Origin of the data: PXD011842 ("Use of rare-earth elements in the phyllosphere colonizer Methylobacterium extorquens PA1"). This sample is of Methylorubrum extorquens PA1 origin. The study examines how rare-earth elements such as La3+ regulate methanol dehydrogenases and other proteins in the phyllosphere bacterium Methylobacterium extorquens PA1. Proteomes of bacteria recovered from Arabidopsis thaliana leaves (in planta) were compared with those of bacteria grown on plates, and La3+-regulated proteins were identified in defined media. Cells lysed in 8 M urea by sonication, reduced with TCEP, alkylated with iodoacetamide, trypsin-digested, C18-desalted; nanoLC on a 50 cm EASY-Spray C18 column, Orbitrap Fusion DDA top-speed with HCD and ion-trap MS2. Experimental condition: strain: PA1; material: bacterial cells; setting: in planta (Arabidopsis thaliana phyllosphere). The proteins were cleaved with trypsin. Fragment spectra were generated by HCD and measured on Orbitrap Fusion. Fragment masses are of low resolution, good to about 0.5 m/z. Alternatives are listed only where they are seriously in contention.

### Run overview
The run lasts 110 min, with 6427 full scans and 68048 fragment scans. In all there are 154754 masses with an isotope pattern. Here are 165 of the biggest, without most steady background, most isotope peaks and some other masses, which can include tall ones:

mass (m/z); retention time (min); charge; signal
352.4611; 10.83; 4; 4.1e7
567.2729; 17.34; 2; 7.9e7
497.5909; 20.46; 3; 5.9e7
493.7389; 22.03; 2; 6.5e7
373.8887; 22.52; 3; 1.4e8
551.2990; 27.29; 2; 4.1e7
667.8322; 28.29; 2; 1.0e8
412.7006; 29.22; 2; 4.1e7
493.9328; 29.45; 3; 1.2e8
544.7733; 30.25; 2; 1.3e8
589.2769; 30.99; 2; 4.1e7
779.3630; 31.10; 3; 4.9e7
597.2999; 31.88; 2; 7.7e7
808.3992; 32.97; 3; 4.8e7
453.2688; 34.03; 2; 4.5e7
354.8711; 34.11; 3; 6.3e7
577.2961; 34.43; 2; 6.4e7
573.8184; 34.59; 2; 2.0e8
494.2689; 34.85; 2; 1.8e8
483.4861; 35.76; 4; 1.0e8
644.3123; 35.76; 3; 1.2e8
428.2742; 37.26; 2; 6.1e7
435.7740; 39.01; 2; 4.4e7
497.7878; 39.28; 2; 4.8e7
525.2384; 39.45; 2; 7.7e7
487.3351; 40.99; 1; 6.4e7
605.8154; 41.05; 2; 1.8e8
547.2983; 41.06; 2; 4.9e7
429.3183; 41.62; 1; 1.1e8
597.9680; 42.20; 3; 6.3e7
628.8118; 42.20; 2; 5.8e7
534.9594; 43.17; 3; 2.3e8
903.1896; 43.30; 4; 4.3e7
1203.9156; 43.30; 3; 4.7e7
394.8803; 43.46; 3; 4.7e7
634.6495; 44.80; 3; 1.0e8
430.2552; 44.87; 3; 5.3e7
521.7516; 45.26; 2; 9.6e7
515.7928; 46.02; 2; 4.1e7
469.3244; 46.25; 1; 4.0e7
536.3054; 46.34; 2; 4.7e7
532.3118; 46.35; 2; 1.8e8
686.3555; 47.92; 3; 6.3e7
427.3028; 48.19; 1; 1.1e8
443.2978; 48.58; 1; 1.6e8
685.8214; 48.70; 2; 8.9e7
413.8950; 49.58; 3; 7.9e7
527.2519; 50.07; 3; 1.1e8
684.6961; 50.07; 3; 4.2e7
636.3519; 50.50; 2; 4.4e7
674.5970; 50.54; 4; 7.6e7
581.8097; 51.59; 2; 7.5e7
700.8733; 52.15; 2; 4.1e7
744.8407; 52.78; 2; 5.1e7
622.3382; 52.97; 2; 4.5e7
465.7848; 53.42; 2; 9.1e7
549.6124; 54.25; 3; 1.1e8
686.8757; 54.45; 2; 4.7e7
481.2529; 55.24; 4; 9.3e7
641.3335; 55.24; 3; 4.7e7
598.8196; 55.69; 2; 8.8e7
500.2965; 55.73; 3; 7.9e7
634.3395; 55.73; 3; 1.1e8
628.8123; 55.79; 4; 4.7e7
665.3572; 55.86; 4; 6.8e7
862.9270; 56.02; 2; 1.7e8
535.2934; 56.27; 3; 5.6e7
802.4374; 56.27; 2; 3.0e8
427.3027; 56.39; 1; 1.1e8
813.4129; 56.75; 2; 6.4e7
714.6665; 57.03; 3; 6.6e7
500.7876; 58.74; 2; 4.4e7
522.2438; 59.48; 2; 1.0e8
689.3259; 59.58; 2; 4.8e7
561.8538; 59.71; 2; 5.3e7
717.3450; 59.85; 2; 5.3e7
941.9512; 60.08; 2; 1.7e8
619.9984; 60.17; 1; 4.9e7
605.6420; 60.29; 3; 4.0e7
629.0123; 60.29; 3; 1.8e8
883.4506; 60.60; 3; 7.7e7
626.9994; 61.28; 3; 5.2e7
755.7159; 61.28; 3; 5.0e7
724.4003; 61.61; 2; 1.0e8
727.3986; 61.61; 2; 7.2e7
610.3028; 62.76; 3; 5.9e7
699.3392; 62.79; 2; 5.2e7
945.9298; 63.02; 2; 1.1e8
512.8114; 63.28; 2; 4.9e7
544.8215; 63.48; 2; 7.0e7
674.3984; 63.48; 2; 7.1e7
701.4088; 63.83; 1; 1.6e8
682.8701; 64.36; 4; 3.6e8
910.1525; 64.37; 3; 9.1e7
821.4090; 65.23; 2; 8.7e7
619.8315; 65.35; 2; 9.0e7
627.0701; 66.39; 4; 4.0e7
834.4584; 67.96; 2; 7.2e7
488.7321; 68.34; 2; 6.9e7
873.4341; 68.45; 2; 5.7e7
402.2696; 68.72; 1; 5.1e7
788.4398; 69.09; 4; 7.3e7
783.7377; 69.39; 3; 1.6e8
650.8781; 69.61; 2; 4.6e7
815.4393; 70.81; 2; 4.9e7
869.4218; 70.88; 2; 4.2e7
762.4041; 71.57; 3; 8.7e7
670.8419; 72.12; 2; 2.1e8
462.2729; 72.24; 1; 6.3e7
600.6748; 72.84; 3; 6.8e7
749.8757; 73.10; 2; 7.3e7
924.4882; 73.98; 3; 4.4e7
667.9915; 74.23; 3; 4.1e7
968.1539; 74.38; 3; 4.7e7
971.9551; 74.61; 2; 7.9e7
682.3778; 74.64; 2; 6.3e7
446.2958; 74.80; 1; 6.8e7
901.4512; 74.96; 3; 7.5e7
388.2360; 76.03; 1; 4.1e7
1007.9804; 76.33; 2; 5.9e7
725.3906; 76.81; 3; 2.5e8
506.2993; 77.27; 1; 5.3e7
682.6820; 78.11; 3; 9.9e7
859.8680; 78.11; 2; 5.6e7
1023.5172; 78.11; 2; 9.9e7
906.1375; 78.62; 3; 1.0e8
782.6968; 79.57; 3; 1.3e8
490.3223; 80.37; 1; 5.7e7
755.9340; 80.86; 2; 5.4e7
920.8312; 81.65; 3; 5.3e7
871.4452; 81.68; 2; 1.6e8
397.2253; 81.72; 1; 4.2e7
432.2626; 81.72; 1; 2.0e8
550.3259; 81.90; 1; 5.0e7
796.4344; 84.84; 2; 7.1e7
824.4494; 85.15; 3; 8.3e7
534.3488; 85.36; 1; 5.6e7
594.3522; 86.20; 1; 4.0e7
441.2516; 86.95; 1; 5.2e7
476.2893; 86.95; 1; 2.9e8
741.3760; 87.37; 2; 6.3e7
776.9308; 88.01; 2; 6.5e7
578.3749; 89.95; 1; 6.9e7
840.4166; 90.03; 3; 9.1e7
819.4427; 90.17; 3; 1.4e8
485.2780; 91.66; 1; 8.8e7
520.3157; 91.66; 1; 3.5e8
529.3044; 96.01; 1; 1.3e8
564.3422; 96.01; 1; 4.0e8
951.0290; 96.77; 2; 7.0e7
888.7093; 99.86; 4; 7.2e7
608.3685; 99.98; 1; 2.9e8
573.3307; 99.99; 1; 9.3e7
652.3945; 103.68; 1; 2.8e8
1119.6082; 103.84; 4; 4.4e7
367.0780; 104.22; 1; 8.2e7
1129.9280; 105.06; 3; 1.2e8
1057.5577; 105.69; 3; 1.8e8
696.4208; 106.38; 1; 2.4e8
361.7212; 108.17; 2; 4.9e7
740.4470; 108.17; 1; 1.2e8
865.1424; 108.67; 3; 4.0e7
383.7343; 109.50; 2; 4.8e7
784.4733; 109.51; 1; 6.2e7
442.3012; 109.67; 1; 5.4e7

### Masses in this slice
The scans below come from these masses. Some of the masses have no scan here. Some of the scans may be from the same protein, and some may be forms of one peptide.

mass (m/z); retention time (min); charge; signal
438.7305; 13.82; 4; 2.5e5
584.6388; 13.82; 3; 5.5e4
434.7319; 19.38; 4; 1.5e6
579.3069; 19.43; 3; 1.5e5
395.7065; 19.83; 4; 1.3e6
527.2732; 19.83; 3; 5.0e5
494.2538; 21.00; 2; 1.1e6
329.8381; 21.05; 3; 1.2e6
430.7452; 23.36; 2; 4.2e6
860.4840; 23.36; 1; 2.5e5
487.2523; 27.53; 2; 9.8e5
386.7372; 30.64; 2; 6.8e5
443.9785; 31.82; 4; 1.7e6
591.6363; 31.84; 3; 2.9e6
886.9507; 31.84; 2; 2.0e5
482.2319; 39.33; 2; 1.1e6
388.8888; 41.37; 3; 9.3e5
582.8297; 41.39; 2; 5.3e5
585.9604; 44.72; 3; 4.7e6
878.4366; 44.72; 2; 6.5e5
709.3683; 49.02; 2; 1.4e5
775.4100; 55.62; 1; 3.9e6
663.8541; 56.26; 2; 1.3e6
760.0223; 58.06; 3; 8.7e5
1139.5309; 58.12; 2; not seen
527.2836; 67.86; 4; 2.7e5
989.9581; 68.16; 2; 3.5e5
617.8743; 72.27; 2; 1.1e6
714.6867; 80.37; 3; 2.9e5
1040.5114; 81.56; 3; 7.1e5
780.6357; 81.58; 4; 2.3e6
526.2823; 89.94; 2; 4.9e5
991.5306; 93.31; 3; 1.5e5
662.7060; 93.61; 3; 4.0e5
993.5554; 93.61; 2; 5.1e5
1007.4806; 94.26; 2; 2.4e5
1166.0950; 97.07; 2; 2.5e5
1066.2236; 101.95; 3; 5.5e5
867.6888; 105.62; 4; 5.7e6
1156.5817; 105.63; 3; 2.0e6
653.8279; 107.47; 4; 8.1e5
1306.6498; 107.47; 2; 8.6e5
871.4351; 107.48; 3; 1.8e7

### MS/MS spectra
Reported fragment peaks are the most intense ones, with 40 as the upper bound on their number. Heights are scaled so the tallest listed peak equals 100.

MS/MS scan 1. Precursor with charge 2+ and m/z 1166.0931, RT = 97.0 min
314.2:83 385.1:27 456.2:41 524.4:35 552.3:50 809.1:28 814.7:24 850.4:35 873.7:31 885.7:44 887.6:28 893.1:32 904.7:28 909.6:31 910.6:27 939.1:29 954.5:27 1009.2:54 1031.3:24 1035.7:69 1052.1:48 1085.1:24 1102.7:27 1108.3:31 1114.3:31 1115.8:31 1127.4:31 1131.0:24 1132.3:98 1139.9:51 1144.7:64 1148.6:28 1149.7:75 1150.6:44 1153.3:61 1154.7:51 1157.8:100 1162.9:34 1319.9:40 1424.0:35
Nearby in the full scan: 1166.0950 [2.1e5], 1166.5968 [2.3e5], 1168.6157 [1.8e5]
Peak identities:
m/z 314.2: b3
m/z 552.3: y4
m/z 850.4: y7
m/z 909.6: b10
m/z 1149.7: y10
m/z 1150.6: y10 iso1
Best candidate: IAEIAAGPDASSVLGEAVQTFER
Est. probability: 60%
Not ruled out: something unlisted 40%
Source protein: M3 family oligoendopeptidase (KEC54_15475, A0AAX3W9E2, Methylorubrum extorquens), if the peptide is right

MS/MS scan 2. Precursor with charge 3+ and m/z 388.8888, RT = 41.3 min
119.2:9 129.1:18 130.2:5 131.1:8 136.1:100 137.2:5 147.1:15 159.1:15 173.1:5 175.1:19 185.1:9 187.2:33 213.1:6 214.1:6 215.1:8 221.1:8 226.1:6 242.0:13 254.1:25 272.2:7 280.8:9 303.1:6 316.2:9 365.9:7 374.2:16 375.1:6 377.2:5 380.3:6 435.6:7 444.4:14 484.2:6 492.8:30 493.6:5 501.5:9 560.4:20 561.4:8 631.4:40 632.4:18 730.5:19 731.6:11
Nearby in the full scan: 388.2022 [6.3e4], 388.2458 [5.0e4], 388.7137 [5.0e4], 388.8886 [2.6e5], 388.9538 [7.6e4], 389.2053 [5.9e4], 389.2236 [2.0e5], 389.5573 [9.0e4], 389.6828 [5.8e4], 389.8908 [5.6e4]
Peak identities:
m/z 136.1: imm Y
m/z 159.1: imm W
m/z 175.1: y1
m/z 221.1: b2
m/z 280.8: y4^2+
m/z 316.2: y5^2+
m/z 365.9: y6^2+
m/z 374.2: y3
m/z 375.1: y3 iso1
m/z 492.8: y9-17^2+ or y9-18^2+
m/z 501.5: y9^2+
m/z 560.4: y4
m/z 561.4: y4 iso1
m/z 631.4: y5
m/z 632.4: y5 iso1
m/z 730.5: y6
m/z 731.6: y6 iso1
Best candidate: YGTLVAWAKR
Est. probability: 99%
Source protein: Ferritin-like domain-containing protein (BK022_08380, A0A1S1P6T4, Methylorubrum extorquens)

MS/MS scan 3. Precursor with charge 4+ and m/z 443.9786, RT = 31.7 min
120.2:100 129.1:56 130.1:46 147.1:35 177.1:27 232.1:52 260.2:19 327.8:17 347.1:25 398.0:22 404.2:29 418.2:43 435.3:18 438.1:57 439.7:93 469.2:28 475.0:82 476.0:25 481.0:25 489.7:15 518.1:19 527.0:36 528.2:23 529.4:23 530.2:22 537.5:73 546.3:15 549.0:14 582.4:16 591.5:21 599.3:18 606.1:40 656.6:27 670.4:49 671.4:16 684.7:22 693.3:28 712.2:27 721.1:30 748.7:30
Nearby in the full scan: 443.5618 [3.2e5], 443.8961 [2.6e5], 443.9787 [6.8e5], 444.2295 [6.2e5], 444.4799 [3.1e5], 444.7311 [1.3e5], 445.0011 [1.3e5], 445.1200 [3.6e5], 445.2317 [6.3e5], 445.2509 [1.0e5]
Peak identities:
m/z 120.2: imm F
m/z 129.1: y1-18
m/z 147.1: y1
m/z 260.2: y2
m/z 438.1: y11^3+
m/z 439.7: prec-18^4+
m/z 481.0: y8^2+ or y12^3+
m/z 537.5: y9^2+
m/z 546.3: b5-17
m/z 591.5: b10-18^2+
m/z 606.1: y10^2+
m/z 656.6: y11^2+
m/z 693.3: b12^2+
m/z 721.1: y12^2+
Best candidate: QGFETHLRETEGQIK
Est. probability: 99%
Source protein: Ferritin-like domain-containing protein (BK022_08380, A0A1S1P6T4, Methylorubrum extorquens)

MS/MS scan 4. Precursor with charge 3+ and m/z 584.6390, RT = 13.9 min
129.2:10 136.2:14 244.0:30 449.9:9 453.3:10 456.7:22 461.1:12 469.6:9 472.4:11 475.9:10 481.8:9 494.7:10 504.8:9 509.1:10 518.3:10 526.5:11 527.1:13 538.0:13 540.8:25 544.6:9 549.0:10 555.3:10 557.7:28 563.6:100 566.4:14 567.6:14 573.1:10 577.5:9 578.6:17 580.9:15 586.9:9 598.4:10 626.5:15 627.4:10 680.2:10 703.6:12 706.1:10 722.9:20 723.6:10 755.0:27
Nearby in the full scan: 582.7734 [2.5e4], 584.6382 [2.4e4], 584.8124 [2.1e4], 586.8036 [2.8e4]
Peak identities:
m/z 244.0: y2
m/z 509.1: y4
m/z 527.1: b4
m/z 563.6: y9^2+
m/z 566.4: y5
m/z 578.6: prec-18^3+
m/z 626.5: b5
m/z 755.0: b12^2+
Best candidate: RLEQVFEM[Oxidation]HGHKPK
Est. probability: 90%
Source protein: Ferritin-like domain-containing protein (BK022_08380, A0A1S1P6T4, Methylorubrum extorquens)

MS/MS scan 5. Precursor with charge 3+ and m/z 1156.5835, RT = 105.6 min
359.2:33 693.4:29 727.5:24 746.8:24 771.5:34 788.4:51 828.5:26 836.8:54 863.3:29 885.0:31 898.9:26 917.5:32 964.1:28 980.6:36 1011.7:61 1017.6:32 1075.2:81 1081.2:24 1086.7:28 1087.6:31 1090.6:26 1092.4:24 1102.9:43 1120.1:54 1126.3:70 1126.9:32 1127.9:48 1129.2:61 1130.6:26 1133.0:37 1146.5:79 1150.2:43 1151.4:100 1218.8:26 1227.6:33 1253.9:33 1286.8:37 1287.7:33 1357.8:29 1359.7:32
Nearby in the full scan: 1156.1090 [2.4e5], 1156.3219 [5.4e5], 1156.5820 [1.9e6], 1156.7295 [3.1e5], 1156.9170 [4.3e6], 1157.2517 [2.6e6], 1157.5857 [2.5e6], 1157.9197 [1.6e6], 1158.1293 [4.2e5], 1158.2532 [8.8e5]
Peak identities:
m/z 359.2: y3
m/z 771.5: y14^2+
m/z 788.4: y6
m/z 836.8: b16^2+
m/z 917.5: y7
m/z 964.1: b19^2+
m/z 1075.2: b31^3+
m/z 1087.6: y9 or b11
m/z 1126.9: b23^2+ or y21^2+
m/z 1286.8: y11
m/z 1287.7: y11 iso1
m/z 1357.8: y12
Best candidate: EANETAGEVADKEVLDAALLAAAQAVEHYEIAR
Est. probability: 90%
Source protein: Ferritin-like domain-containing protein (BK022_08380, A0A1S1P6T4, Methylorubrum extorquens)

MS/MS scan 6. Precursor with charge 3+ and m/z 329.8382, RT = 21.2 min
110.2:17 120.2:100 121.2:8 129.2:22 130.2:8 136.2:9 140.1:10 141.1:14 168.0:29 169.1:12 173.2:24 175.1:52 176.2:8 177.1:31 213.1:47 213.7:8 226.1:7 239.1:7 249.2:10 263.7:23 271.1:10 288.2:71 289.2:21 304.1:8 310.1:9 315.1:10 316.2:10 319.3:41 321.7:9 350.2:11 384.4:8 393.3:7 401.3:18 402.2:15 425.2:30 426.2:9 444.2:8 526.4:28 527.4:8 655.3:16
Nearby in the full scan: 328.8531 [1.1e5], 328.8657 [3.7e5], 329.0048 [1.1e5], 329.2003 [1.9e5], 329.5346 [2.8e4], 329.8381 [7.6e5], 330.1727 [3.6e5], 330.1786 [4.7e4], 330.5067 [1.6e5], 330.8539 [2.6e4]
Peak identities:
m/z 110.2: imm H
m/z 120.2: imm F
m/z 168.0: b2-18
m/z 175.1: y1
m/z 213.1: y3^2+
m/z 263.7: y4^2+
m/z 288.2: y2
m/z 315.1: b3-18
m/z 319.3: y5-18^2+
m/z 425.2: y3
m/z 426.2: y3 iso1
m/z 444.2: b4-18
m/z 526.4: y4
m/z 527.4: y4 iso1
m/z 655.3: y5
Best candidate: QGFETHLR
Est. probability: 99%
Source protein: Ferritin-like domain-containing protein (BK022_08380, A0A1S1P6T4, Methylorubrum extorquens)

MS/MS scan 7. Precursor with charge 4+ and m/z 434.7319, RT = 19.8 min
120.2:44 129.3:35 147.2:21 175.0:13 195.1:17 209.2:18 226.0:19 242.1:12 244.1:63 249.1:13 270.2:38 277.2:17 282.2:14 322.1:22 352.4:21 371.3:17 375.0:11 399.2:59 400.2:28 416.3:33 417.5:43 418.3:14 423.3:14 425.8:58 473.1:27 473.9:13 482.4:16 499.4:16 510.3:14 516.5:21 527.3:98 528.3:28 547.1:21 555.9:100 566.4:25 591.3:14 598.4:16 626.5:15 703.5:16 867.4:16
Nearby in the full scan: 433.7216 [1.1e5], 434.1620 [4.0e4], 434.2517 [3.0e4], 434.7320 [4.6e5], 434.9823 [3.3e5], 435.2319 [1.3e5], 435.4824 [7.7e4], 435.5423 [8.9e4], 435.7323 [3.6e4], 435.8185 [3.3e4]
Compared with scan 4, the neutral mass is about 16.00 Da lighter. The peaks in common include that scan's b4, b5, y2 and y5. Shifted by that mass, divided by the ion's charge: that scan's y9^2+ to 555.9.
Peak identities:
m/z 120.2: imm F
m/z 147.2: y1
m/z 242.1: a2
m/z 244.1: y2
m/z 270.2: b2
m/z 322.1: y8^3+
m/z 352.4: y6^2+
m/z 399.2: b3
m/z 417.5: y7^2+
m/z 482.4: y8^2+
m/z 510.3: b4-17
m/z 527.3: b4
m/z 528.3: b4 iso1
m/z 555.9: y9^2+
m/z 566.4: y5
m/z 598.4: a5
m/z 626.5: b5
m/z 703.5: y6
Best candidate: RLEQVFEMHGHKPK
Est. probability: 99%
Source protein: Ferritin-like domain-containing protein (BK022_08380, A0A1S1P6T4, Methylorubrum extorquens)

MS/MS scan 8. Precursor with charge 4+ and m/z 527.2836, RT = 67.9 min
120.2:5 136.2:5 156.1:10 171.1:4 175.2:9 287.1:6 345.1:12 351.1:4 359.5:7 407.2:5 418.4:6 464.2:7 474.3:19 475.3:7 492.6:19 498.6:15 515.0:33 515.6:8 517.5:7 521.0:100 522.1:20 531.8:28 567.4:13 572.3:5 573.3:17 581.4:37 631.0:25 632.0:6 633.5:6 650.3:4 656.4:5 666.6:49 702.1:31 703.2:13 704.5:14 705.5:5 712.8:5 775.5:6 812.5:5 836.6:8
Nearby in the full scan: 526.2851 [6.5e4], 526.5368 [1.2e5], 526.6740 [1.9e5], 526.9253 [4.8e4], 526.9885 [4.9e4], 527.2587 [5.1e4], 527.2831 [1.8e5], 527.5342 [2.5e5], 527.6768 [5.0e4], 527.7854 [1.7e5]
Peak identities:
m/z 175.2: y1
m/z 345.1: y3
m/z 474.3: y4
m/z 475.3: y4 iso1
m/z 531.8: b9^2+
m/z 572.3: b10-18^2+
m/z 573.3: y5
m/z 581.4: b10^2+
m/z 631.0: b11^2+
m/z 666.6: b12^2+
m/z 702.1: b13^2+
m/z 704.5: y6
m/z 705.5: y6 iso1
m/z 775.5: y7
m/z 836.6: b7
Best candidate: HLSNRVEPEVVAAMVEAVR
Est. probability: 99%
Source protein: M3 family oligoendopeptidase (KEC54_15475, A0AAX3W9E2, Methylorubrum extorquens)

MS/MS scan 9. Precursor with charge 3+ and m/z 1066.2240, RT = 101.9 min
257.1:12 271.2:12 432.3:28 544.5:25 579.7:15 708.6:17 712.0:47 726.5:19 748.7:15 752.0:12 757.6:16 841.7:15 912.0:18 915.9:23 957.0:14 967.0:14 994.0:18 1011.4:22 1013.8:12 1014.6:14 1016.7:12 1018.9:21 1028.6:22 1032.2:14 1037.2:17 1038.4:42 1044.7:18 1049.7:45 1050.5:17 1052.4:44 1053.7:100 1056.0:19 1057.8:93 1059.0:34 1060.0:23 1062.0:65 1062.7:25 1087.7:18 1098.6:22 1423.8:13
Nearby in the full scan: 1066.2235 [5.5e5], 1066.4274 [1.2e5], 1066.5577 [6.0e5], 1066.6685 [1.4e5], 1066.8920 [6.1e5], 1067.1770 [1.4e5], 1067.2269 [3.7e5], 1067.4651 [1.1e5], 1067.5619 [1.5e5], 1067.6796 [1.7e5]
Peak identities:
m/z 271.2: b2
m/z 432.3: y4
m/z 544.5: b10^2+
m/z 712.0: y14^2+
m/z 726.5: y6
m/z 757.6: b14^2+
m/z 994.0: b19^2+
m/z 1016.7: b9
m/z 1028.6: y29^3+
m/z 1056.0: y20^2+
m/z 1087.7: b10
m/z 1098.6: y10
Best candidate: NRFLSTSPLAAQQVFNPGGLSGLDFFGTVR
Est. probability: 90%
Source protein: Porin family protein (KEC54_16105, A0A1P8QT12, Methylorubrum extorquens)

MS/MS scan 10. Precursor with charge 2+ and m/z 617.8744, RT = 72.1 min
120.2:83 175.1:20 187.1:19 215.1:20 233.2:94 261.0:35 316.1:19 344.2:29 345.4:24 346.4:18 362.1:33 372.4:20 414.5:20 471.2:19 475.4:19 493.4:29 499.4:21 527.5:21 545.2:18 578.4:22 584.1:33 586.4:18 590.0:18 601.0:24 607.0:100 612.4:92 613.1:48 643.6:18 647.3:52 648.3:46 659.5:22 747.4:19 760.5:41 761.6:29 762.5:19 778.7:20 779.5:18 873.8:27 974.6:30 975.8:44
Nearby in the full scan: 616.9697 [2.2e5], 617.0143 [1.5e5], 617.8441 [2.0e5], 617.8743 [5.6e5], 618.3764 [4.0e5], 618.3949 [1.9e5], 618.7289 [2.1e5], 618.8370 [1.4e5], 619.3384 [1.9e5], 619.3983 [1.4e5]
Peak identities:
m/z 120.2: imm F
m/z 233.2: a2
m/z 261.0: b2
m/z 344.2: b3-18
m/z 362.1: b3
m/z 475.4: b4
m/z 647.3: y6
m/z 760.5: y7
m/z 974.6: y9
Best candidate: IFTLITNTLAK
Est. probability: 90%
Source protein: M3 family oligoendopeptidase (KEC54_15475, A0AAX3W9E2, Methylorubrum extorquens)

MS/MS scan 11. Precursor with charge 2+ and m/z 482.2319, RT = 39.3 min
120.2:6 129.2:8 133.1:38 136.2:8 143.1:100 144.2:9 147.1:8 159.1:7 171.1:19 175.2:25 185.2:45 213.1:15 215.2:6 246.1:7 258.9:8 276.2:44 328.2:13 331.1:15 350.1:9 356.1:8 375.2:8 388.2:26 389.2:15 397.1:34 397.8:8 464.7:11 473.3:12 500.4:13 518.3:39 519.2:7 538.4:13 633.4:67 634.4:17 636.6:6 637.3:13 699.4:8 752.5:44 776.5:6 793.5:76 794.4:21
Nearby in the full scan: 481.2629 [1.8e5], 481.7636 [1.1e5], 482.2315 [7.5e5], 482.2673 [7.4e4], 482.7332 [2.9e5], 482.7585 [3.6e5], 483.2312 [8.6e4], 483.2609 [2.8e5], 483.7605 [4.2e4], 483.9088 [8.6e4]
Peak identities:
m/z 143.1: a2
m/z 171.1: b2
m/z 175.2: y1
m/z 276.2: y2
m/z 331.1: b3
m/z 388.2: y6-18^2+
m/z 397.1: y6^2+
m/z 473.3: prec-18^2+
m/z 500.4: y4-18
m/z 518.3: y4
m/z 519.2: y4 iso1
m/z 633.4: y5
m/z 634.4: y5 iso1
m/z 776.5: y6-17
m/z 793.5: y6
m/z 794.4: y6 iso1
Best candidate: GLC[Carbamidomethyl]DELTR
Est. probability: 99%
Source protein: Short-chain dehydrogenase/reductase SDR (fixR, A0A2N9AK72, Methylorubrum extorquens)

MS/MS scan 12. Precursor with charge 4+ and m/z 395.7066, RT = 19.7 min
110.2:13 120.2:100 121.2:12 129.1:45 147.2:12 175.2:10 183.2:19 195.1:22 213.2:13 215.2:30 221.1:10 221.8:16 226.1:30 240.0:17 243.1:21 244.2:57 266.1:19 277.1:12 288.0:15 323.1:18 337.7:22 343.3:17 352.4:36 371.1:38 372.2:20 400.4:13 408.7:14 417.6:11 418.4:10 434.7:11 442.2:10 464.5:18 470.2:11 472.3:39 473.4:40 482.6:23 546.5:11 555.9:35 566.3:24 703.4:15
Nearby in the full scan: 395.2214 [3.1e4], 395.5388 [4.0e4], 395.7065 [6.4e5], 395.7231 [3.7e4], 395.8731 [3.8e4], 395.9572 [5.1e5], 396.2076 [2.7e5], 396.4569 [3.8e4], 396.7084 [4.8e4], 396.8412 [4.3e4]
Compared with scan 7, the neutral mass is about 156.10 Da lighter. The peaks in common include that scan's y1, y2, y5, y6, y6^2+, y7^2+ and y9^2+. Moved by the same mass: scan 7's b3 to 243.1 (b2 here), b4 to 371.1 (b3 here), b5 to 470.2 (b4 here).
Peak identities:
m/z 120.2: imm F
m/z 129.1: y1-18
m/z 147.2: y1
m/z 215.2: a2
m/z 226.1: y2-18
m/z 243.1: b2
m/z 244.2: y2
m/z 343.3: a3 or y6-18^2+
m/z 352.4: y6^2+
m/z 371.1: b3
m/z 372.2: y3
m/z 417.6: y7^2+
m/z 470.2: b4
m/z 555.9: y9^2+
m/z 566.3: y5
m/z 703.4: y6
Best candidate: LEQVFEMHGHKPK
Est. probability: 99%
Source protein: Ferritin-like domain-containing protein (BK022_08380, A0A1S1P6T4, Methylorubrum extorquens)

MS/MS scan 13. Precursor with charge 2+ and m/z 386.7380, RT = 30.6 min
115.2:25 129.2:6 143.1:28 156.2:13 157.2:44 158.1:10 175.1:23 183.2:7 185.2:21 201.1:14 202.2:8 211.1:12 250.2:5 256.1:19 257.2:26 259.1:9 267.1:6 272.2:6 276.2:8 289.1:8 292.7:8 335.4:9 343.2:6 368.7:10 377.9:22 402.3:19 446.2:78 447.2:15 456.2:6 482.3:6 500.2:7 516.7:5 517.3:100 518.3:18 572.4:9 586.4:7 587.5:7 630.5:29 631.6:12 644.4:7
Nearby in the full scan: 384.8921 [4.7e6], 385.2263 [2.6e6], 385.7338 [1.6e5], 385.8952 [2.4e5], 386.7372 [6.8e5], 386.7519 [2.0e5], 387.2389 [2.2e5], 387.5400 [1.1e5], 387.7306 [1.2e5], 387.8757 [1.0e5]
Peak identities:
m/z 115.2: a2
m/z 143.1: b2
m/z 157.2: y1-18
m/z 175.1: y1
m/z 250.2: y5-18^2+
m/z 256.1: b3
m/z 259.1: y2-17 or y5^2+
m/z 276.2: y2
m/z 377.9: prec-18^2+
m/z 446.2: y4
m/z 447.2: y4 iso1
m/z 500.2: y5-17
m/z 517.3: y5
m/z 518.3: y5 iso1
Best candidate: AALAGLTR
Est. probability: 99%
Source protein: Short-chain dehydrogenase/reductase SDR (fixR, A0A2N9AK72, Methylorubrum extorquens)

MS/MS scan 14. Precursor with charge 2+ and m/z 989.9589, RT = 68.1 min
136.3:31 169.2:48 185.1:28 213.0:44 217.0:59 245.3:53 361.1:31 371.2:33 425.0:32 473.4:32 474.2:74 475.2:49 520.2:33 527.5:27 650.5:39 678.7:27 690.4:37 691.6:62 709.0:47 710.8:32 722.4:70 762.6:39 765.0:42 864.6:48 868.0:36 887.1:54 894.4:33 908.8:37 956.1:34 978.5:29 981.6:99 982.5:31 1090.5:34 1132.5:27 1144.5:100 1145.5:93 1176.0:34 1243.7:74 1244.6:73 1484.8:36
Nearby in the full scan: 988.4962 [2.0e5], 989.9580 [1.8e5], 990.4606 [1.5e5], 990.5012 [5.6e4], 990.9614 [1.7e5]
Peak identities:
m/z 136.3: imm Y
m/z 245.3: b2
m/z 520.2: y4
m/z 678.7: y12^2+
m/z 722.4: y6
m/z 868.0: y16^2+
m/z 894.4: y8
m/z 1144.5: y10
m/z 1243.7: y11
m/z 1244.6: y11 iso1
m/z 1484.8: y14
Best candidate: LMSYAGLVYSGDTTDETR
Est. probability: 99%
Source protein: M3 family oligoendopeptidase (KEC54_15475, A0AAX3W9E2, Methylorubrum extorquens)

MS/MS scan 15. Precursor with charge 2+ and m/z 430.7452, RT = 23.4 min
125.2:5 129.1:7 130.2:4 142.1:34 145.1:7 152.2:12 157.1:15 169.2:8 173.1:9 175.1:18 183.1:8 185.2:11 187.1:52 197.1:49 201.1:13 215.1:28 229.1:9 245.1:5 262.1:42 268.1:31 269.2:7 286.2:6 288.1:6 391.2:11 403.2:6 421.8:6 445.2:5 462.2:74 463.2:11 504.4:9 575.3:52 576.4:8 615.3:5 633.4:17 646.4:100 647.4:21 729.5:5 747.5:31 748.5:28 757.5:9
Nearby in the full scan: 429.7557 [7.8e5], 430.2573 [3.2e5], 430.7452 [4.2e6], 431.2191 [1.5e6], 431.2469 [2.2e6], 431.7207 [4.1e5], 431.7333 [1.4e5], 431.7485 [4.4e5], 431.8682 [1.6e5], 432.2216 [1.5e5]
Peak identities:
m/z 157.1: y1-18
m/z 175.1: y1
m/z 187.1: a2
m/z 197.1: b2-18
m/z 215.1: b2
m/z 245.1: y2-17
m/z 262.1: y2
m/z 268.1: b3-18
m/z 286.2: b3
m/z 288.1: y5^2+
m/z 391.2: y3
m/z 421.8: prec-18^2+
m/z 445.2: y4-17
m/z 462.2: y4
m/z 463.2: y4 iso1
m/z 575.3: y5
m/z 576.4: y5 iso1
m/z 646.4: y6
m/z 647.4: y6 iso1
m/z 729.5: y7-18
m/z 747.5: y7
Best candidate: LTALAESR
Est. probability: 99%
Source protein: Ferritin-like domain-containing protein (BK022_08380, A0A1S1P6T4, Methylorubrum extorquens)

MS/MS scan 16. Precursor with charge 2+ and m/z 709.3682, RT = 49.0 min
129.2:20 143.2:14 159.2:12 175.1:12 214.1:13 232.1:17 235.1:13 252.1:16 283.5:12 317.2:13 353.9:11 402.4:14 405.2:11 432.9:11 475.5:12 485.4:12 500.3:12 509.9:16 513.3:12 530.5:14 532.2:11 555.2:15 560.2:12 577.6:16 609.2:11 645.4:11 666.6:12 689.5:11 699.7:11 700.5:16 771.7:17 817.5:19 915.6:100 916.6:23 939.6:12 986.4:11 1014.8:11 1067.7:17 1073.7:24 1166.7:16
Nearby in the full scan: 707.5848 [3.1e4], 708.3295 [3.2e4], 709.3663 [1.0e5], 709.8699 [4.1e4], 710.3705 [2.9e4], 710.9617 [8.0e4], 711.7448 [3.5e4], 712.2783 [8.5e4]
Peak identities:
m/z 175.1: b2 or y1
m/z 214.1: b3-18
m/z 232.1: b3
m/z 317.2: a4
m/z 700.5: prec-18^2+
m/z 915.6: y9
m/z 916.6: y9 iso1
m/z 1073.7: y11
Best candidate: SSGLSAPAGLSEVSR
Est. probability: 90%
Source protein: Uncharacterized protein (BK022_21950, A0A1S1P059, Methylorubrum extorquens)

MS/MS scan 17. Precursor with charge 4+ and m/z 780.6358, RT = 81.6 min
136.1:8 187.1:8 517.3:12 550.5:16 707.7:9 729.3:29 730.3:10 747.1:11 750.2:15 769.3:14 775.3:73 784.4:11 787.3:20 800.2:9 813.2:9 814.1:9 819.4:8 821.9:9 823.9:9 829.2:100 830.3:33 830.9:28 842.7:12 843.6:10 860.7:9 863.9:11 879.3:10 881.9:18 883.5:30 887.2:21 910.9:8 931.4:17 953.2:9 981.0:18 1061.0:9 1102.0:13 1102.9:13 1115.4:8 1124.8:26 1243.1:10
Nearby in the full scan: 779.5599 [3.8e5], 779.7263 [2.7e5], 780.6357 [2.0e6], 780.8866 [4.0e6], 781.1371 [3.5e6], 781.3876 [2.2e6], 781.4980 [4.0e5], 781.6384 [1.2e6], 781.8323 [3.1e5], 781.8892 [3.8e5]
Peak identities:
m/z 747.1: y7
m/z 819.4: b22-18^3+
m/z 821.9: y15-18^2+
m/z 830.9: y15^2+
m/z 953.2: y17^2+ or b26^3+
Best candidate: DDC[Carbamidomethyl]AAVLQQTLDEEKATDQKLTALAESR
Est. probability: 90%
Source protein: Ferritin-like domain-containing protein (BK022_08380, A0A1S1P6T4, Methylorubrum extorquens)

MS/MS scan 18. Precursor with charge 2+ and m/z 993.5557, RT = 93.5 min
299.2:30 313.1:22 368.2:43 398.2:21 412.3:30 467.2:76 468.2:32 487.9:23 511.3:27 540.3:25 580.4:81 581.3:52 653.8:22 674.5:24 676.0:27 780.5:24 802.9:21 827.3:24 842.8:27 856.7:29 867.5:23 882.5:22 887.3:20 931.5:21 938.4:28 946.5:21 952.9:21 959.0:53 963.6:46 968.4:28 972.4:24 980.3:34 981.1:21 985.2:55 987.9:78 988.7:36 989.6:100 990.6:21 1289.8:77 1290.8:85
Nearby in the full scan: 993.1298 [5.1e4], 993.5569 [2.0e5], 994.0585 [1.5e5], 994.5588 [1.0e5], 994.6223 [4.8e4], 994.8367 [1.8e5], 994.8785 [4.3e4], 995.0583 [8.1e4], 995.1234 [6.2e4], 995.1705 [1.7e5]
Peak identities:
m/z 299.2: b4
m/z 398.2: y4-18
m/z 412.3: b5
m/z 511.3: b6
m/z 580.4: b7-18
m/z 988.7: y10
m/z 1289.8: y13
Best candidate: GAAVLVSVPGFTGDIVSVAAR
Est. probability: 90%
Source protein: Putative thiamine-phosphate pyrophosphorylase (TMP pyrophosphorylase) (TMP-PPase) (Thiamine-phosphate synthase) (KEC54_13310, A0A1P8QUG3, Methylorubrum extorquens)

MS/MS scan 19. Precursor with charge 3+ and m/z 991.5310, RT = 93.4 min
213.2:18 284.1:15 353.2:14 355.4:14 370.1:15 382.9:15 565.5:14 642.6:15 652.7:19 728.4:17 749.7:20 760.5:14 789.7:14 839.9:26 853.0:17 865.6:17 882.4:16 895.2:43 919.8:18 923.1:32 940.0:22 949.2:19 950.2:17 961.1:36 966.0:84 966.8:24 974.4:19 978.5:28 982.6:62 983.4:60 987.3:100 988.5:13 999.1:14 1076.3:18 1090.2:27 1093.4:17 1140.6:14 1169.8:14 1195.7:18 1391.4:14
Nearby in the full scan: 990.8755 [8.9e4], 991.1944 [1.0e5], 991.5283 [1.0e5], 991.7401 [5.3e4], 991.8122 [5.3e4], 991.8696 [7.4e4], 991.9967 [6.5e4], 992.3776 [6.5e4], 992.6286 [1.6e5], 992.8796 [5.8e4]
Peak identities: -
Best candidate: unassigned

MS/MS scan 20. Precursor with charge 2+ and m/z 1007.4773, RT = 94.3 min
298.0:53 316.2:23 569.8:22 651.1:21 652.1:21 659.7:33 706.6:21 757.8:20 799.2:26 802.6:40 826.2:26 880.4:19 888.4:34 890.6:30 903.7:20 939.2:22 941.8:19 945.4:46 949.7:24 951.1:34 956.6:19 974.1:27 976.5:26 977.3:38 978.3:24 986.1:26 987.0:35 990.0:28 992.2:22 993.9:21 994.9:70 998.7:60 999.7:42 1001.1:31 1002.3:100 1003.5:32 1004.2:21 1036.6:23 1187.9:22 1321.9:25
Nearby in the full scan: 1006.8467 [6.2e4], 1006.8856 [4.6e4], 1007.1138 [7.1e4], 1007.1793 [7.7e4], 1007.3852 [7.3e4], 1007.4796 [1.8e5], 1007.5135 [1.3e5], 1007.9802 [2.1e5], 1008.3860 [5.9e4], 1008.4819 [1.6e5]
Peak identities:
m/z 298.0: b3-18
m/z 316.2: b3
m/z 802.6: y8
m/z 998.7: prec-18^2+
m/z 1036.6: y10
Best candidate: DTVLEAYDAFSPDMAGIAK
Est. probability: 60%
Not ruled out: something unlisted 40%
Source protein: M3 family oligoendopeptidase (KEC54_15475, A0AAX3W9E2, Methylorubrum extorquens), if the peptide is right

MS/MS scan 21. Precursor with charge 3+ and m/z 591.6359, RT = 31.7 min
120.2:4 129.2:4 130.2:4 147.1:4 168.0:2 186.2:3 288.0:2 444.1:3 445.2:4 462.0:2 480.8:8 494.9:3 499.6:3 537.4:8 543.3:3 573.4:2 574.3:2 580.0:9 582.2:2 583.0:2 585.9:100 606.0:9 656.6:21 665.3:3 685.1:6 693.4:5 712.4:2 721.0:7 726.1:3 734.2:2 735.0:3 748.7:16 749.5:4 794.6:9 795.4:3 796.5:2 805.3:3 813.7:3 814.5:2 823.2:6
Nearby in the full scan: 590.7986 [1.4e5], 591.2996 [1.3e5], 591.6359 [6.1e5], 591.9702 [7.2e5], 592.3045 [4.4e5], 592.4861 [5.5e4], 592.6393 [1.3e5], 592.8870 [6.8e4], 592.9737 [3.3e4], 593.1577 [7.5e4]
The same neutral mass as scan 3, at another charge and at about the same time. Recurring here: scan 3's b12^2+, y1, y9^2+, y10^2+, y11^2+ and y12^2+.
Peak identities:
m/z 120.2: imm F
m/z 147.1: y1
m/z 168.0: b2-18
m/z 186.2: b2
m/z 537.4: y9^2+
m/z 585.9: prec-18^3+
m/z 606.0: y10^2+
m/z 656.6: y11^2+
m/z 693.4: b12^2+
m/z 721.0: y12^2+
m/z 748.7: b13-18^2+
m/z 794.6: y13^2+
m/z 823.2: y14^2+
Best candidate: QGFETHLRETEGQIK
Est. probability: 99%
Source protein: Ferritin-like domain-containing protein (BK022_08380, A0A1S1P6T4, Methylorubrum extorquens)

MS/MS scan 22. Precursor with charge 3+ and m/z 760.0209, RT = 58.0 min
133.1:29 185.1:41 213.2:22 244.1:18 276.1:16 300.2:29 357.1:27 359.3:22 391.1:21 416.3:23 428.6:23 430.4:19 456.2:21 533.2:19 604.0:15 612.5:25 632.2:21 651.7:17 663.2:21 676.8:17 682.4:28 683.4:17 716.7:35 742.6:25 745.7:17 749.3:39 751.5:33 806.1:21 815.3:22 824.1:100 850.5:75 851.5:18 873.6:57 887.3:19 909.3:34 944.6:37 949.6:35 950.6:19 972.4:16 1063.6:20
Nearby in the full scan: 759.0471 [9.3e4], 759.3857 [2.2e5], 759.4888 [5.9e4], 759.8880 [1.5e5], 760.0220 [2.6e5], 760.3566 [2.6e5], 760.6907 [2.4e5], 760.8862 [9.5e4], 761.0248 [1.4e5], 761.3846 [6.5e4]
Peak identities:
m/z 213.2: b2-18
m/z 391.1: b3
m/z 533.2: b5
m/z 632.2: b6
m/z 824.1: y14^2+
m/z 873.6: y15^2+
m/z 909.3: y16^2+
m/z 944.6: y17^2+
m/z 1063.6: y9
Best candidate: DDC[Carbamidomethyl]AAVLQQTLDEEKATDQK
Est. probability: 90%
Source protein: Ferritin-like domain-containing protein (BK022_08380, A0A1S1P6T4, Methylorubrum extorquens)

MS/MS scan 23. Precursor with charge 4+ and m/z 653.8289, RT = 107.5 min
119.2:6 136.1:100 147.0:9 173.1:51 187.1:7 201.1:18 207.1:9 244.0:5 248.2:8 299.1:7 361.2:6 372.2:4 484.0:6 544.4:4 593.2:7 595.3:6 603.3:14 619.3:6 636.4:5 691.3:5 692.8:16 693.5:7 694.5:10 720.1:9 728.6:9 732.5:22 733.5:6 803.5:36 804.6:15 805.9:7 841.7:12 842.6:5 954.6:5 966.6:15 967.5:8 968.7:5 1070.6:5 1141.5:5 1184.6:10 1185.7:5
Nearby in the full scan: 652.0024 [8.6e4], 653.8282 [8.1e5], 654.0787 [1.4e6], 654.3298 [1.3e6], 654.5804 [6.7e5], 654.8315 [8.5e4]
Peak identities:
m/z 136.1: imm Y
m/z 147.0: y1
m/z 173.1: a2
m/z 201.1: b2
m/z 248.2: y2
m/z 361.2: y3
m/z 484.0: y8^2+
m/z 544.4: b5
m/z 603.3: y5
m/z 691.3: b6
m/z 692.8: b12^2+
m/z 732.5: y6
m/z 733.5: y6 iso1
m/z 803.5: y7
m/z 804.6: y7 iso1
m/z 966.6: y8
m/z 967.5: y8 iso1
m/z 1141.5: b10
Best candidate: SLDDLFVHTLQDVYYAENQITK
Est. probability: 99%
Source protein: Ferritin-like domain-containing protein (BK022_08380, A0A1S1P6T4, Methylorubrum extorquens)

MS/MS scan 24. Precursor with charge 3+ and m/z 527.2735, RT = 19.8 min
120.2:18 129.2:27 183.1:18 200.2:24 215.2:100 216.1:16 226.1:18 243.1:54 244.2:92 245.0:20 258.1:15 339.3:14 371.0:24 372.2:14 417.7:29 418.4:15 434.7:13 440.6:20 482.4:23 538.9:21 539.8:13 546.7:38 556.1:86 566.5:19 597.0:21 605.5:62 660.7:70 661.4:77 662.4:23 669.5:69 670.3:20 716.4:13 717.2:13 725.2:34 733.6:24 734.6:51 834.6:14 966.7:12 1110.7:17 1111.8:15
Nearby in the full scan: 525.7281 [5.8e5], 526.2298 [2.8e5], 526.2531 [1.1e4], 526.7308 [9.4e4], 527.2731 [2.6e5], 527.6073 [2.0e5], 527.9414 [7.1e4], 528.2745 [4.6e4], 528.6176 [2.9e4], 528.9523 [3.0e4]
The same neutral mass as scan 12, in a different charge state and at about the same time. Recurring here: scan 12's b2, y2, y5, y7^2+ and y9^2+.
Peak identities:
m/z 120.2: imm F
m/z 129.2: y1-18
m/z 215.2: a2
m/z 226.1: y2-18 or b2-17
m/z 243.1: b2
m/z 244.2: y2
m/z 371.0: b3 or y9^3+
m/z 417.7: y7^2+
m/z 482.4: y8^2+
m/z 556.1: y9^2+
m/z 566.5: y5
m/z 605.5: y10^2+
m/z 669.5: y11^2+
m/z 834.6: y7
m/z 1110.7: y9
m/z 1111.8: y9 iso1
Best candidate: LEQVFEMHGHKPK
Est. probability: 99%
Source protein: Ferritin-like domain-containing protein (BK022_08380, A0A1S1P6T4, Methylorubrum extorquens)

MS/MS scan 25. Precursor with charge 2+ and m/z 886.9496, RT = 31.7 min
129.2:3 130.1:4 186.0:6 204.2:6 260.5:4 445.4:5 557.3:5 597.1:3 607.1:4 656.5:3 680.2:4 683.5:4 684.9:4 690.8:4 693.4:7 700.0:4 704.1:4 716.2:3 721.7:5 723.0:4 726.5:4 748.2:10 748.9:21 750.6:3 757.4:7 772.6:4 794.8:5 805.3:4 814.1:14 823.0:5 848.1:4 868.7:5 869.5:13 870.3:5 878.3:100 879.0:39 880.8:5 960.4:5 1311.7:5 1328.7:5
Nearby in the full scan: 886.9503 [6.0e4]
Peak identities:
m/z 129.2: y1-18
m/z 130.1: y1-17
m/z 186.0: b2
m/z 260.5: y2
m/z 557.3: y5-17
m/z 683.5: b6-17
m/z 814.1: b14^2+ or y14-18^2+
m/z 823.0: y14^2+
m/z 878.3: prec-18^2+
m/z 960.4: y8
m/z 1328.7: b11
Best candidate: QGFETHLRETEGQIK
Est. probability: 99%
Source protein: Ferritin-like domain-containing protein (BK022_08380, A0A1S1P6T4, Methylorubrum extorquens)

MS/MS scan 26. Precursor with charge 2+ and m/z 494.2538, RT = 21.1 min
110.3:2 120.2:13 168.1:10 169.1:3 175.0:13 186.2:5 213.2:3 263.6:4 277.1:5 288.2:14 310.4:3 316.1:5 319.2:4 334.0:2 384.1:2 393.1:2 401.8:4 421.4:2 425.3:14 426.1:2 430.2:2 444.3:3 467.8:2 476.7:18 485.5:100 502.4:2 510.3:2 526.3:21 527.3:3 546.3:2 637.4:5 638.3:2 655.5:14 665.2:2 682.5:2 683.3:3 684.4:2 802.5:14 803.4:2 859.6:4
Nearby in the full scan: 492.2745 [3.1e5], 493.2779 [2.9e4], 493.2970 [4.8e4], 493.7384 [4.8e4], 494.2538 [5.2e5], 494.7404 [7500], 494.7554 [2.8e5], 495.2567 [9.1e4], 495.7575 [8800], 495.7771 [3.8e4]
The same neutral mass as scan 6, in a different charge state and at about the same time. Recurring here: that scan's y1, y2, y3, y4 and y5.
Peak identities:
m/z 110.3: imm H
m/z 120.2: imm F
m/z 168.1: b2-18
m/z 175.0: y1
m/z 186.2: b2
m/z 288.2: y2
m/z 316.1: b3-17
m/z 401.8: y6^2+
m/z 425.3: y3
m/z 426.1: y3 iso1
m/z 444.3: b4-18
m/z 485.5: prec-18^2+
m/z 526.3: y4
m/z 527.3: y4 iso1
m/z 637.4: y5-18
m/z 655.5: y5
m/z 683.3: b6-17
m/z 684.4: b6-17 iso1
m/z 802.5: y6
m/z 803.4: y6 iso1
m/z 859.6: y7
Best candidate: QGFETHLR
Est. probability: 99%
Source protein: Ferritin-like domain-containing protein (BK022_08380, A0A1S1P6T4, Methylorubrum extorquens)

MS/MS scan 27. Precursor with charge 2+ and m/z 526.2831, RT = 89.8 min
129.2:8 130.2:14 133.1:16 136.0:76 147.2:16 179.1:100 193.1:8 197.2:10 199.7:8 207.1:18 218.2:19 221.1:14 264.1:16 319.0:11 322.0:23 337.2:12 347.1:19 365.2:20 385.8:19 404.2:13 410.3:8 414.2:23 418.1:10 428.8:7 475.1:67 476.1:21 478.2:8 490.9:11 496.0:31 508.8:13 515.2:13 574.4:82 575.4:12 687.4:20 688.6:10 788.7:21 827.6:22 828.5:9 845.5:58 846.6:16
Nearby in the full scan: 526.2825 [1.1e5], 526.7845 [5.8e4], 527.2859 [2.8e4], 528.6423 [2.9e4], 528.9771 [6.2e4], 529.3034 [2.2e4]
Peak identities:
m/z 129.2: y1-18
m/z 130.2: y1-17
m/z 136.0: imm Y
m/z 147.2: y1
m/z 179.1: a1
m/z 207.1: b1
m/z 218.2: y2
m/z 264.1: b2
m/z 337.2: a3
m/z 347.1: b3-18
m/z 365.2: b3
m/z 404.2: y3
m/z 475.1: y4
m/z 476.1: y4 iso1
m/z 478.2: b4
m/z 574.4: y5
m/z 575.4: y5 iso1
m/z 687.4: y6
m/z 845.5: y8
m/z 846.6: y8 iso1
Best candidate: [Carbamyl]-YGTLVAWAK
Est. probability: 85%
Not ruled out: something unlisted 15%
Source protein: Ferritin-like domain-containing protein (BK022_08380, A0A1S1P6T4, Methylorubrum extorquens)

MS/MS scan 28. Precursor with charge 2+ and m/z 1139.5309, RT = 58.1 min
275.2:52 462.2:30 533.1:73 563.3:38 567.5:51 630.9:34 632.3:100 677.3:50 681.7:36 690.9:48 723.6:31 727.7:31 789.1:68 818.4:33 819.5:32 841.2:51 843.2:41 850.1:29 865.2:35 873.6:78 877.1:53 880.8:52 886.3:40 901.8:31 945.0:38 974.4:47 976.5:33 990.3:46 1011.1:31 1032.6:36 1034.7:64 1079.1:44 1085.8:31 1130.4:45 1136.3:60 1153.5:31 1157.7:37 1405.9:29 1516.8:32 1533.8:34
Peak identities:
m/z 275.2: y2
m/z 462.2: b4
m/z 533.1: b5
m/z 632.3: b6
m/z 850.1: b15-18^2+
m/z 873.6: b8 or y15^2+
m/z 945.0: y17^2+ or b17^2+
m/z 1130.4: prec-18^2+
m/z 1405.9: y12
m/z 1533.8: y13
Best candidate: DDC[Carbamidomethyl]AAVLQQTLDEEKATDQK
Est. probability: 90%
Source protein: Ferritin-like domain-containing protein (BK022_08380, A0A1S1P6T4, Methylorubrum extorquens)

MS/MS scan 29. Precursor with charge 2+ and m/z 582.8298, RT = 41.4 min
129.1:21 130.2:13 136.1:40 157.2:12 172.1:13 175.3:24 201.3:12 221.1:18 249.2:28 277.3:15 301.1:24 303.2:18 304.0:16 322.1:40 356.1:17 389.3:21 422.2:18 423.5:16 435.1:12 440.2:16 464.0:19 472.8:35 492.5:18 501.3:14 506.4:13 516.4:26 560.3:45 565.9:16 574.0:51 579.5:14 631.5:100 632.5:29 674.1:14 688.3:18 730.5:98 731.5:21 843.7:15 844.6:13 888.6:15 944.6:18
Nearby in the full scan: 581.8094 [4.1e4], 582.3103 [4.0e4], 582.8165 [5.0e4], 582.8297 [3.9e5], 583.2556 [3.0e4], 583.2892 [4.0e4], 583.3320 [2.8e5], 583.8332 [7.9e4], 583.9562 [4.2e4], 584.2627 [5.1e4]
Same neutral mass as scan 2, in a different charge state and at about the same time. The peaks in common include that scan's b2, y4, y5, y6 and y9^2+.
Peak identities:
m/z 157.2: y1-18
m/z 221.1: b2
m/z 303.2: y2
m/z 322.1: b3
m/z 422.2: y7^2+
m/z 435.1: b4
m/z 472.8: y8^2+
m/z 501.3: y9^2+
m/z 516.4: b5-18
m/z 560.3: y4
m/z 574.0: prec-18^2+
m/z 631.5: y5
m/z 632.5: y5 iso1
m/z 730.5: y6
m/z 731.5: y6 iso1
m/z 843.7: y7
m/z 944.6: y8
Best candidate: YGTLVAWAKR
Est. probability: 99%
Source protein: Ferritin-like domain-containing protein (BK022_08380, A0A1S1P6T4, Methylorubrum extorquens)

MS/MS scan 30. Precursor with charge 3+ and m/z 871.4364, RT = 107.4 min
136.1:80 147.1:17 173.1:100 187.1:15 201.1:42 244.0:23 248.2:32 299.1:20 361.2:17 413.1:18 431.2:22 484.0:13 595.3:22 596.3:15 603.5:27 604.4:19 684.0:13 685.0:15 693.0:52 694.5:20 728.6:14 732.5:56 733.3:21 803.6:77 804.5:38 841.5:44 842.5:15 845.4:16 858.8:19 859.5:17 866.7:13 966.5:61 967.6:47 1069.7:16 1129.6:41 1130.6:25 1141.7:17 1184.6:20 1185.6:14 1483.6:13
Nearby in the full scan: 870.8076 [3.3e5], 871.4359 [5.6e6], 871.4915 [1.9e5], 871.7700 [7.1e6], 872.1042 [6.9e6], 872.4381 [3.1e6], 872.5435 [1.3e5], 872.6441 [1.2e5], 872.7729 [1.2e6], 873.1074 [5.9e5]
The same neutral mass as scan 23, at another charge and at about the same time. Shared peaks include scan 23's y1, y2, y3, y5, y6, y7, y8 and y8^2+.
Peak identities:
m/z 136.1: imm Y
m/z 147.1: y1
m/z 173.1: a2
m/z 201.1: b2
m/z 248.2: y2
m/z 361.2: y3
m/z 413.1: b4-18
m/z 431.2: b4
m/z 484.0: y8^2+
m/z 603.5: y5
m/z 684.0: b12-18^2+
m/z 693.0: b12^2+
m/z 732.5: y6
m/z 733.3: y6 iso1
m/z 803.6: y7
m/z 804.5: y7 iso1
m/z 966.5: y8
m/z 967.6: y8 iso1
m/z 1129.6: y9
m/z 1130.6: y9 iso1
m/z 1141.7: b10
m/z 1483.6: b13
Best candidate: SLDDLFVHTLQDVYYAENQITK
Est. probability: 99%
Source protein: Ferritin-like domain-containing protein (BK022_08380, A0A1S1P6T4, Methylorubrum extorquens)

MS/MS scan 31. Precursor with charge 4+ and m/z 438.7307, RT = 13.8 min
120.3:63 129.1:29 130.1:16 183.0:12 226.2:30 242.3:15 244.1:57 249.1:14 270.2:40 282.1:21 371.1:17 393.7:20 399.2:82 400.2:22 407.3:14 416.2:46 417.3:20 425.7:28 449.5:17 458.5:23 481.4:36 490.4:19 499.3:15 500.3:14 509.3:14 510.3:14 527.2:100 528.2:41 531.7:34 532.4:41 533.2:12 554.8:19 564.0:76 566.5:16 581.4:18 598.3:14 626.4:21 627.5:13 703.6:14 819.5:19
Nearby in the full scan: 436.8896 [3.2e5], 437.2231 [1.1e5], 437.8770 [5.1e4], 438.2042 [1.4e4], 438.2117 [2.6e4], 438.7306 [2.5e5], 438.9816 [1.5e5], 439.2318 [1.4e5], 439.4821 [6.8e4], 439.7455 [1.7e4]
The same neutral mass as scan 4, in a different charge state and at about the same time. The peaks in common include that scan's b4, b5, y2, y4, y5 and y9^2+.
Peak identities:
m/z 120.3: imm F
m/z 129.1: a1
m/z 226.2: y2-18
m/z 244.1: y2
m/z 270.2: b2
m/z 371.1: a3
m/z 399.2: b3
m/z 400.2: b3 iso1
m/z 425.7: y7^2+
m/z 490.4: y8^2+
m/z 509.3: y4
m/z 527.2: b4
m/z 528.2: b4 iso1
m/z 554.8: y9-18^2+
m/z 564.0: y9^2+
m/z 566.5: y5
m/z 598.3: a5
m/z 626.4: b5
Best candidate: RLEQVFEM[Oxidation]HGHKPK
Est. probability: 99%
Source protein: Ferritin-like domain-containing protein (BK022_08380, A0A1S1P6T4, Methylorubrum extorquens)

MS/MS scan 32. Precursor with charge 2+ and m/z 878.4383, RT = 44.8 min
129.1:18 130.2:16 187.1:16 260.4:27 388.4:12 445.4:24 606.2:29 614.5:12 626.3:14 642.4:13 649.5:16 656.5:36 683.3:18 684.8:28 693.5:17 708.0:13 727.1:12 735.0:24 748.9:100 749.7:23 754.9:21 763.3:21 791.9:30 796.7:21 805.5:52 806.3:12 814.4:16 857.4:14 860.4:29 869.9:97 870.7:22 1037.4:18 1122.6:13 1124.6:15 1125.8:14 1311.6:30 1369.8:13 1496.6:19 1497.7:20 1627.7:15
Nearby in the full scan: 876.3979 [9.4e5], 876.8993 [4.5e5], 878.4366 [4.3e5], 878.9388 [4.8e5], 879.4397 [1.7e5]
Against scan 3, the neutral mass is about 17.02 Da lighter. The peaks in common include that scan's y2 and y10^2+. Shifted by that mass, divided by the ion's charge: scan 3's b12^2+ to 684.8.
Peak identities:
m/z 129.1: y1-18
m/z 260.4: y2
m/z 388.4: y3
m/z 445.4: y4 or b4
m/z 606.2: y10^2+
m/z 656.5: y11^2+ or b11^2+
m/z 683.3: b6
m/z 684.8: b12^2+
m/z 748.9: b13^2+
m/z 805.5: b14^2+
m/z 869.9: prec-18^2+
m/z 1311.6: b11 or y11
m/z 1496.6: b13
m/z 1497.7: b13 iso1
m/z 1627.7: y14-17
Best candidate: [Gln->pyro-Glu]-QGFETHLRETEGQIK
Est. probability: 99%
Source protein: Ferritin-like domain-containing protein (BK022_08380, A0A1S1P6T4, Methylorubrum extorquens)

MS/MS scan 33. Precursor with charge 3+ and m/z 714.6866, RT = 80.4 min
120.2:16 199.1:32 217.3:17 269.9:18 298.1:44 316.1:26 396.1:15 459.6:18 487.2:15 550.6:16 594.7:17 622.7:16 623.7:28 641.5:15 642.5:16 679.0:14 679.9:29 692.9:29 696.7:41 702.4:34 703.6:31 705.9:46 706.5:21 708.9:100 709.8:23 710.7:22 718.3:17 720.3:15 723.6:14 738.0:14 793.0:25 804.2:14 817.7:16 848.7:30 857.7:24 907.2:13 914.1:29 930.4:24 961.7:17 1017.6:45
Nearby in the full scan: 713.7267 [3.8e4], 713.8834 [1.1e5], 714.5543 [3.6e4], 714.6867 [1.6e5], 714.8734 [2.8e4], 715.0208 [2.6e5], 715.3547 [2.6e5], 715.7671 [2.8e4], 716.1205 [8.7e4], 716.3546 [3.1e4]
Peak identities:
m/z 120.2: imm F
m/z 199.1: b2-18
m/z 217.3: b2
m/z 298.1: b3-18
m/z 316.1: b3
m/z 459.6: y4
m/z 708.9: prec-18^3+
m/z 718.3: y7
m/z 793.0: y15^2+
m/z 848.7: y16-18^2+
m/z 857.7: y16^2+
m/z 914.1: y17^2+
m/z 930.4: y9
m/z 1017.6: y10
Best candidate: DTVLEAYDAFSPDMAGIAKK
Est. probability: 90%
Source protein: M3 family oligoendopeptidase (KEC54_15475, A0AAX3W9E2, Methylorubrum extorquens)

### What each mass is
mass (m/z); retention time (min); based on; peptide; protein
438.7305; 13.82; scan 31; RLEQVFEM[Oxidation]HGHKPK; Ferritin-like domain-containing protein (A0A1S1P6T4)
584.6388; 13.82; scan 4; RLEQVFEM[Oxidation]HGHKPK; Ferritin-like domain-containing protein (A0A1S1P6T4)
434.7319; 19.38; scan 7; RLEQVFEMHGHKPK; Ferritin-like domain-containing protein (A0A1S1P6T4)
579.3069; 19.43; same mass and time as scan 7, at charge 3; RLEQVFEMHGHKPK; Ferritin-like domain-containing protein (A0A1S1P6T4)
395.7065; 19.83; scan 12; LEQVFEMHGHKPK; Ferritin-like domain-containing protein (A0A1S1P6T4)
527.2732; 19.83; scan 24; LEQVFEMHGHKPK; Ferritin-like domain-containing protein (A0A1S1P6T4)
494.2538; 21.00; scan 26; QGFETHLR; Ferritin-like domain-containing protein (A0A1S1P6T4)
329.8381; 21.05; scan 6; QGFETHLR; Ferritin-like domain-containing protein (A0A1S1P6T4)
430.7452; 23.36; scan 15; LTALAESR; Ferritin-like domain-containing protein (A0A1S1P6T4)
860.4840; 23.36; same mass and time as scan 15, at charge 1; LTALAESR; Ferritin-like domain-containing protein (A0A1S1P6T4)
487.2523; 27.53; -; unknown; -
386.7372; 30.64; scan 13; AALAGLTR; fixR
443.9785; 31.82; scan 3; QGFETHLRETEGQIK; Ferritin-like domain-containing protein (A0A1S1P6T4)
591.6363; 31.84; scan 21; QGFETHLRETEGQIK; Ferritin-like domain-containing protein (A0A1S1P6T4)
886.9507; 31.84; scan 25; QGFETHLRETEGQIK; Ferritin-like domain-containing protein (A0A1S1P6T4)
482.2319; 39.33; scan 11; GLC[Carbamidomethyl]DELTR; fixR
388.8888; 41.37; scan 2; YGTLVAWAKR; Ferritin-like domain-containing protein (A0A1S1P6T4)
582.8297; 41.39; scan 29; YGTLVAWAKR; Ferritin-like domain-containing protein (A0A1S1P6T4)
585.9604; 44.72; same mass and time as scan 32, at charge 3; [Gln->pyro-Glu]-QGFETHLRETEGQIK; Ferritin-like domain-containing protein (A0A1S1P6T4)
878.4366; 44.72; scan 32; [Gln->pyro-Glu]-QGFETHLRETEGQIK; Ferritin-like domain-containing protein (A0A1S1P6T4)
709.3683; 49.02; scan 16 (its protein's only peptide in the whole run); SSGLSAPAGLSEVSR; Uncharacterized protein (A0A1S1P059) (rests on one peptide)
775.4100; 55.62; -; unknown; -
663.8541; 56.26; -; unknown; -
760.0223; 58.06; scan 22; DDC[Carbamidomethyl]AAVLQQTLDEEKATDQK; Ferritin-like domain-containing protein (A0A1S1P6T4)
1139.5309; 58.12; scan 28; DDC[Carbamidomethyl]AAVLQQTLDEEKATDQK; Ferritin-like domain-containing protein (A0A1S1P6T4)
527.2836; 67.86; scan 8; HLSNRVEPEVVAAMVEAVR; M3 family oligoendopeptidase (A0AAX3W9E2)
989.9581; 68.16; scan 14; LMSYAGLVYSGDTTDETR; M3 family oligoendopeptidase (A0AAX3W9E2)
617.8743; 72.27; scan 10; IFTLITNTLAK; M3 family oligoendopeptidase (A0AAX3W9E2)
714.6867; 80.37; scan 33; DTVLEAYDAFSPDMAGIAKK; M3 family oligoendopeptidase (A0AAX3W9E2)
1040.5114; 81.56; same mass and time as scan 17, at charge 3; DDC[Carbamidomethyl]AAVLQQTLDEEKATDQKLTALAESR; Ferritin-like domain-containing protein (A0A1S1P6T4)
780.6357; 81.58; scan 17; DDC[Carbamidomethyl]AAVLQQTLDEEKATDQKLTALAESR; Ferritin-like domain-containing protein (A0A1S1P6T4)
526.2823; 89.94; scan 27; [Carbamyl]-YGTLVAWAK; Ferritin-like domain-containing protein (A0A1S1P6T4)
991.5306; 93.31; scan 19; unknown; -
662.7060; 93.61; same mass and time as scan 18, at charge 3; GAAVLVSVPGFTGDIVSVAAR; Putative thiamine-phosphate pyrophosphorylase (TMP pyrophosphorylase) (TMP-PPase) (Thiamine-phosphate synthase) (A0A1P8QUG3)
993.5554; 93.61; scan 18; GAAVLVSVPGFTGDIVSVAAR; Putative thiamine-phosphate pyrophosphorylase (TMP pyrophosphorylase) (TMP-PPase) (Thiamine-phosphate synthase) (A0A1P8QUG3)
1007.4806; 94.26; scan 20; DTVLEAYDAFSPDMAGIAK (uncertain); M3 family oligoendopeptidase (A0AAX3W9E2), if the peptide is right
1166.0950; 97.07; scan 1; IAEIAAGPDASSVLGEAVQTFER (uncertain); M3 family oligoendopeptidase (A0AAX3W9E2), if the peptide is right
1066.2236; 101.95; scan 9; NRFLSTSPLAAQQVFNPGGLSGLDFFGTVR; Porin family protein (A0A1P8QT12)
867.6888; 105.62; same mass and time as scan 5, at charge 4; EANETAGEVADKEVLDAALLAAAQAVEHYEIAR; Ferritin-like domain-containing protein (A0A1S1P6T4)
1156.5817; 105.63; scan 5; EANETAGEVADKEVLDAALLAAAQAVEHYEIAR; Ferritin-like domain-containing protein (A0A1S1P6T4)
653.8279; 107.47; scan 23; SLDDLFVHTLQDVYYAENQITK; Ferritin-like domain-containing protein (A0A1S1P6T4)
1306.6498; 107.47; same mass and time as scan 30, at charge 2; SLDDLFVHTLQDVYYAENQITK; Ferritin-like domain-containing protein (A0A1S1P6T4)
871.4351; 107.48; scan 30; SLDDLFVHTLQDVYYAENQITK; Ferritin-like domain-containing protein (A0A1S1P6T4)

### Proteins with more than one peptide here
- Scans 2, 3, 4, 5, 6, 7, 12, 15, 17, 21, 22, 23, 24, 25, 26, 27, 28, 29, 30, 31 and 32: 11 peptides of Ferritin-like domain-containing protein (BK022_08380, A0A1S1P6T4, Methylorubrum extorquens). These scans cover residues 10-31, 47-75, 88-130 and 134-161 of its 167 residues.
- Scans 8, 10, 14 and 33: 4 peptides of M3 family oligoendopeptidase (KEC54_15475, A0AAX3W9E2, Methylorubrum extorquens). These scans cover residues 105-122, 255-265, 284-302 and 349-368 of its 625 residues. Scans 1 and 20 may belong here too.
- Scans 11 and 13: 2 peptides of Short-chain dehydrogenase/reductase SDR (fixR, A0A2N9AK72, Methylorubrum extorquens). These scans cover residues 131-138 and 167-174 of its 250 residues.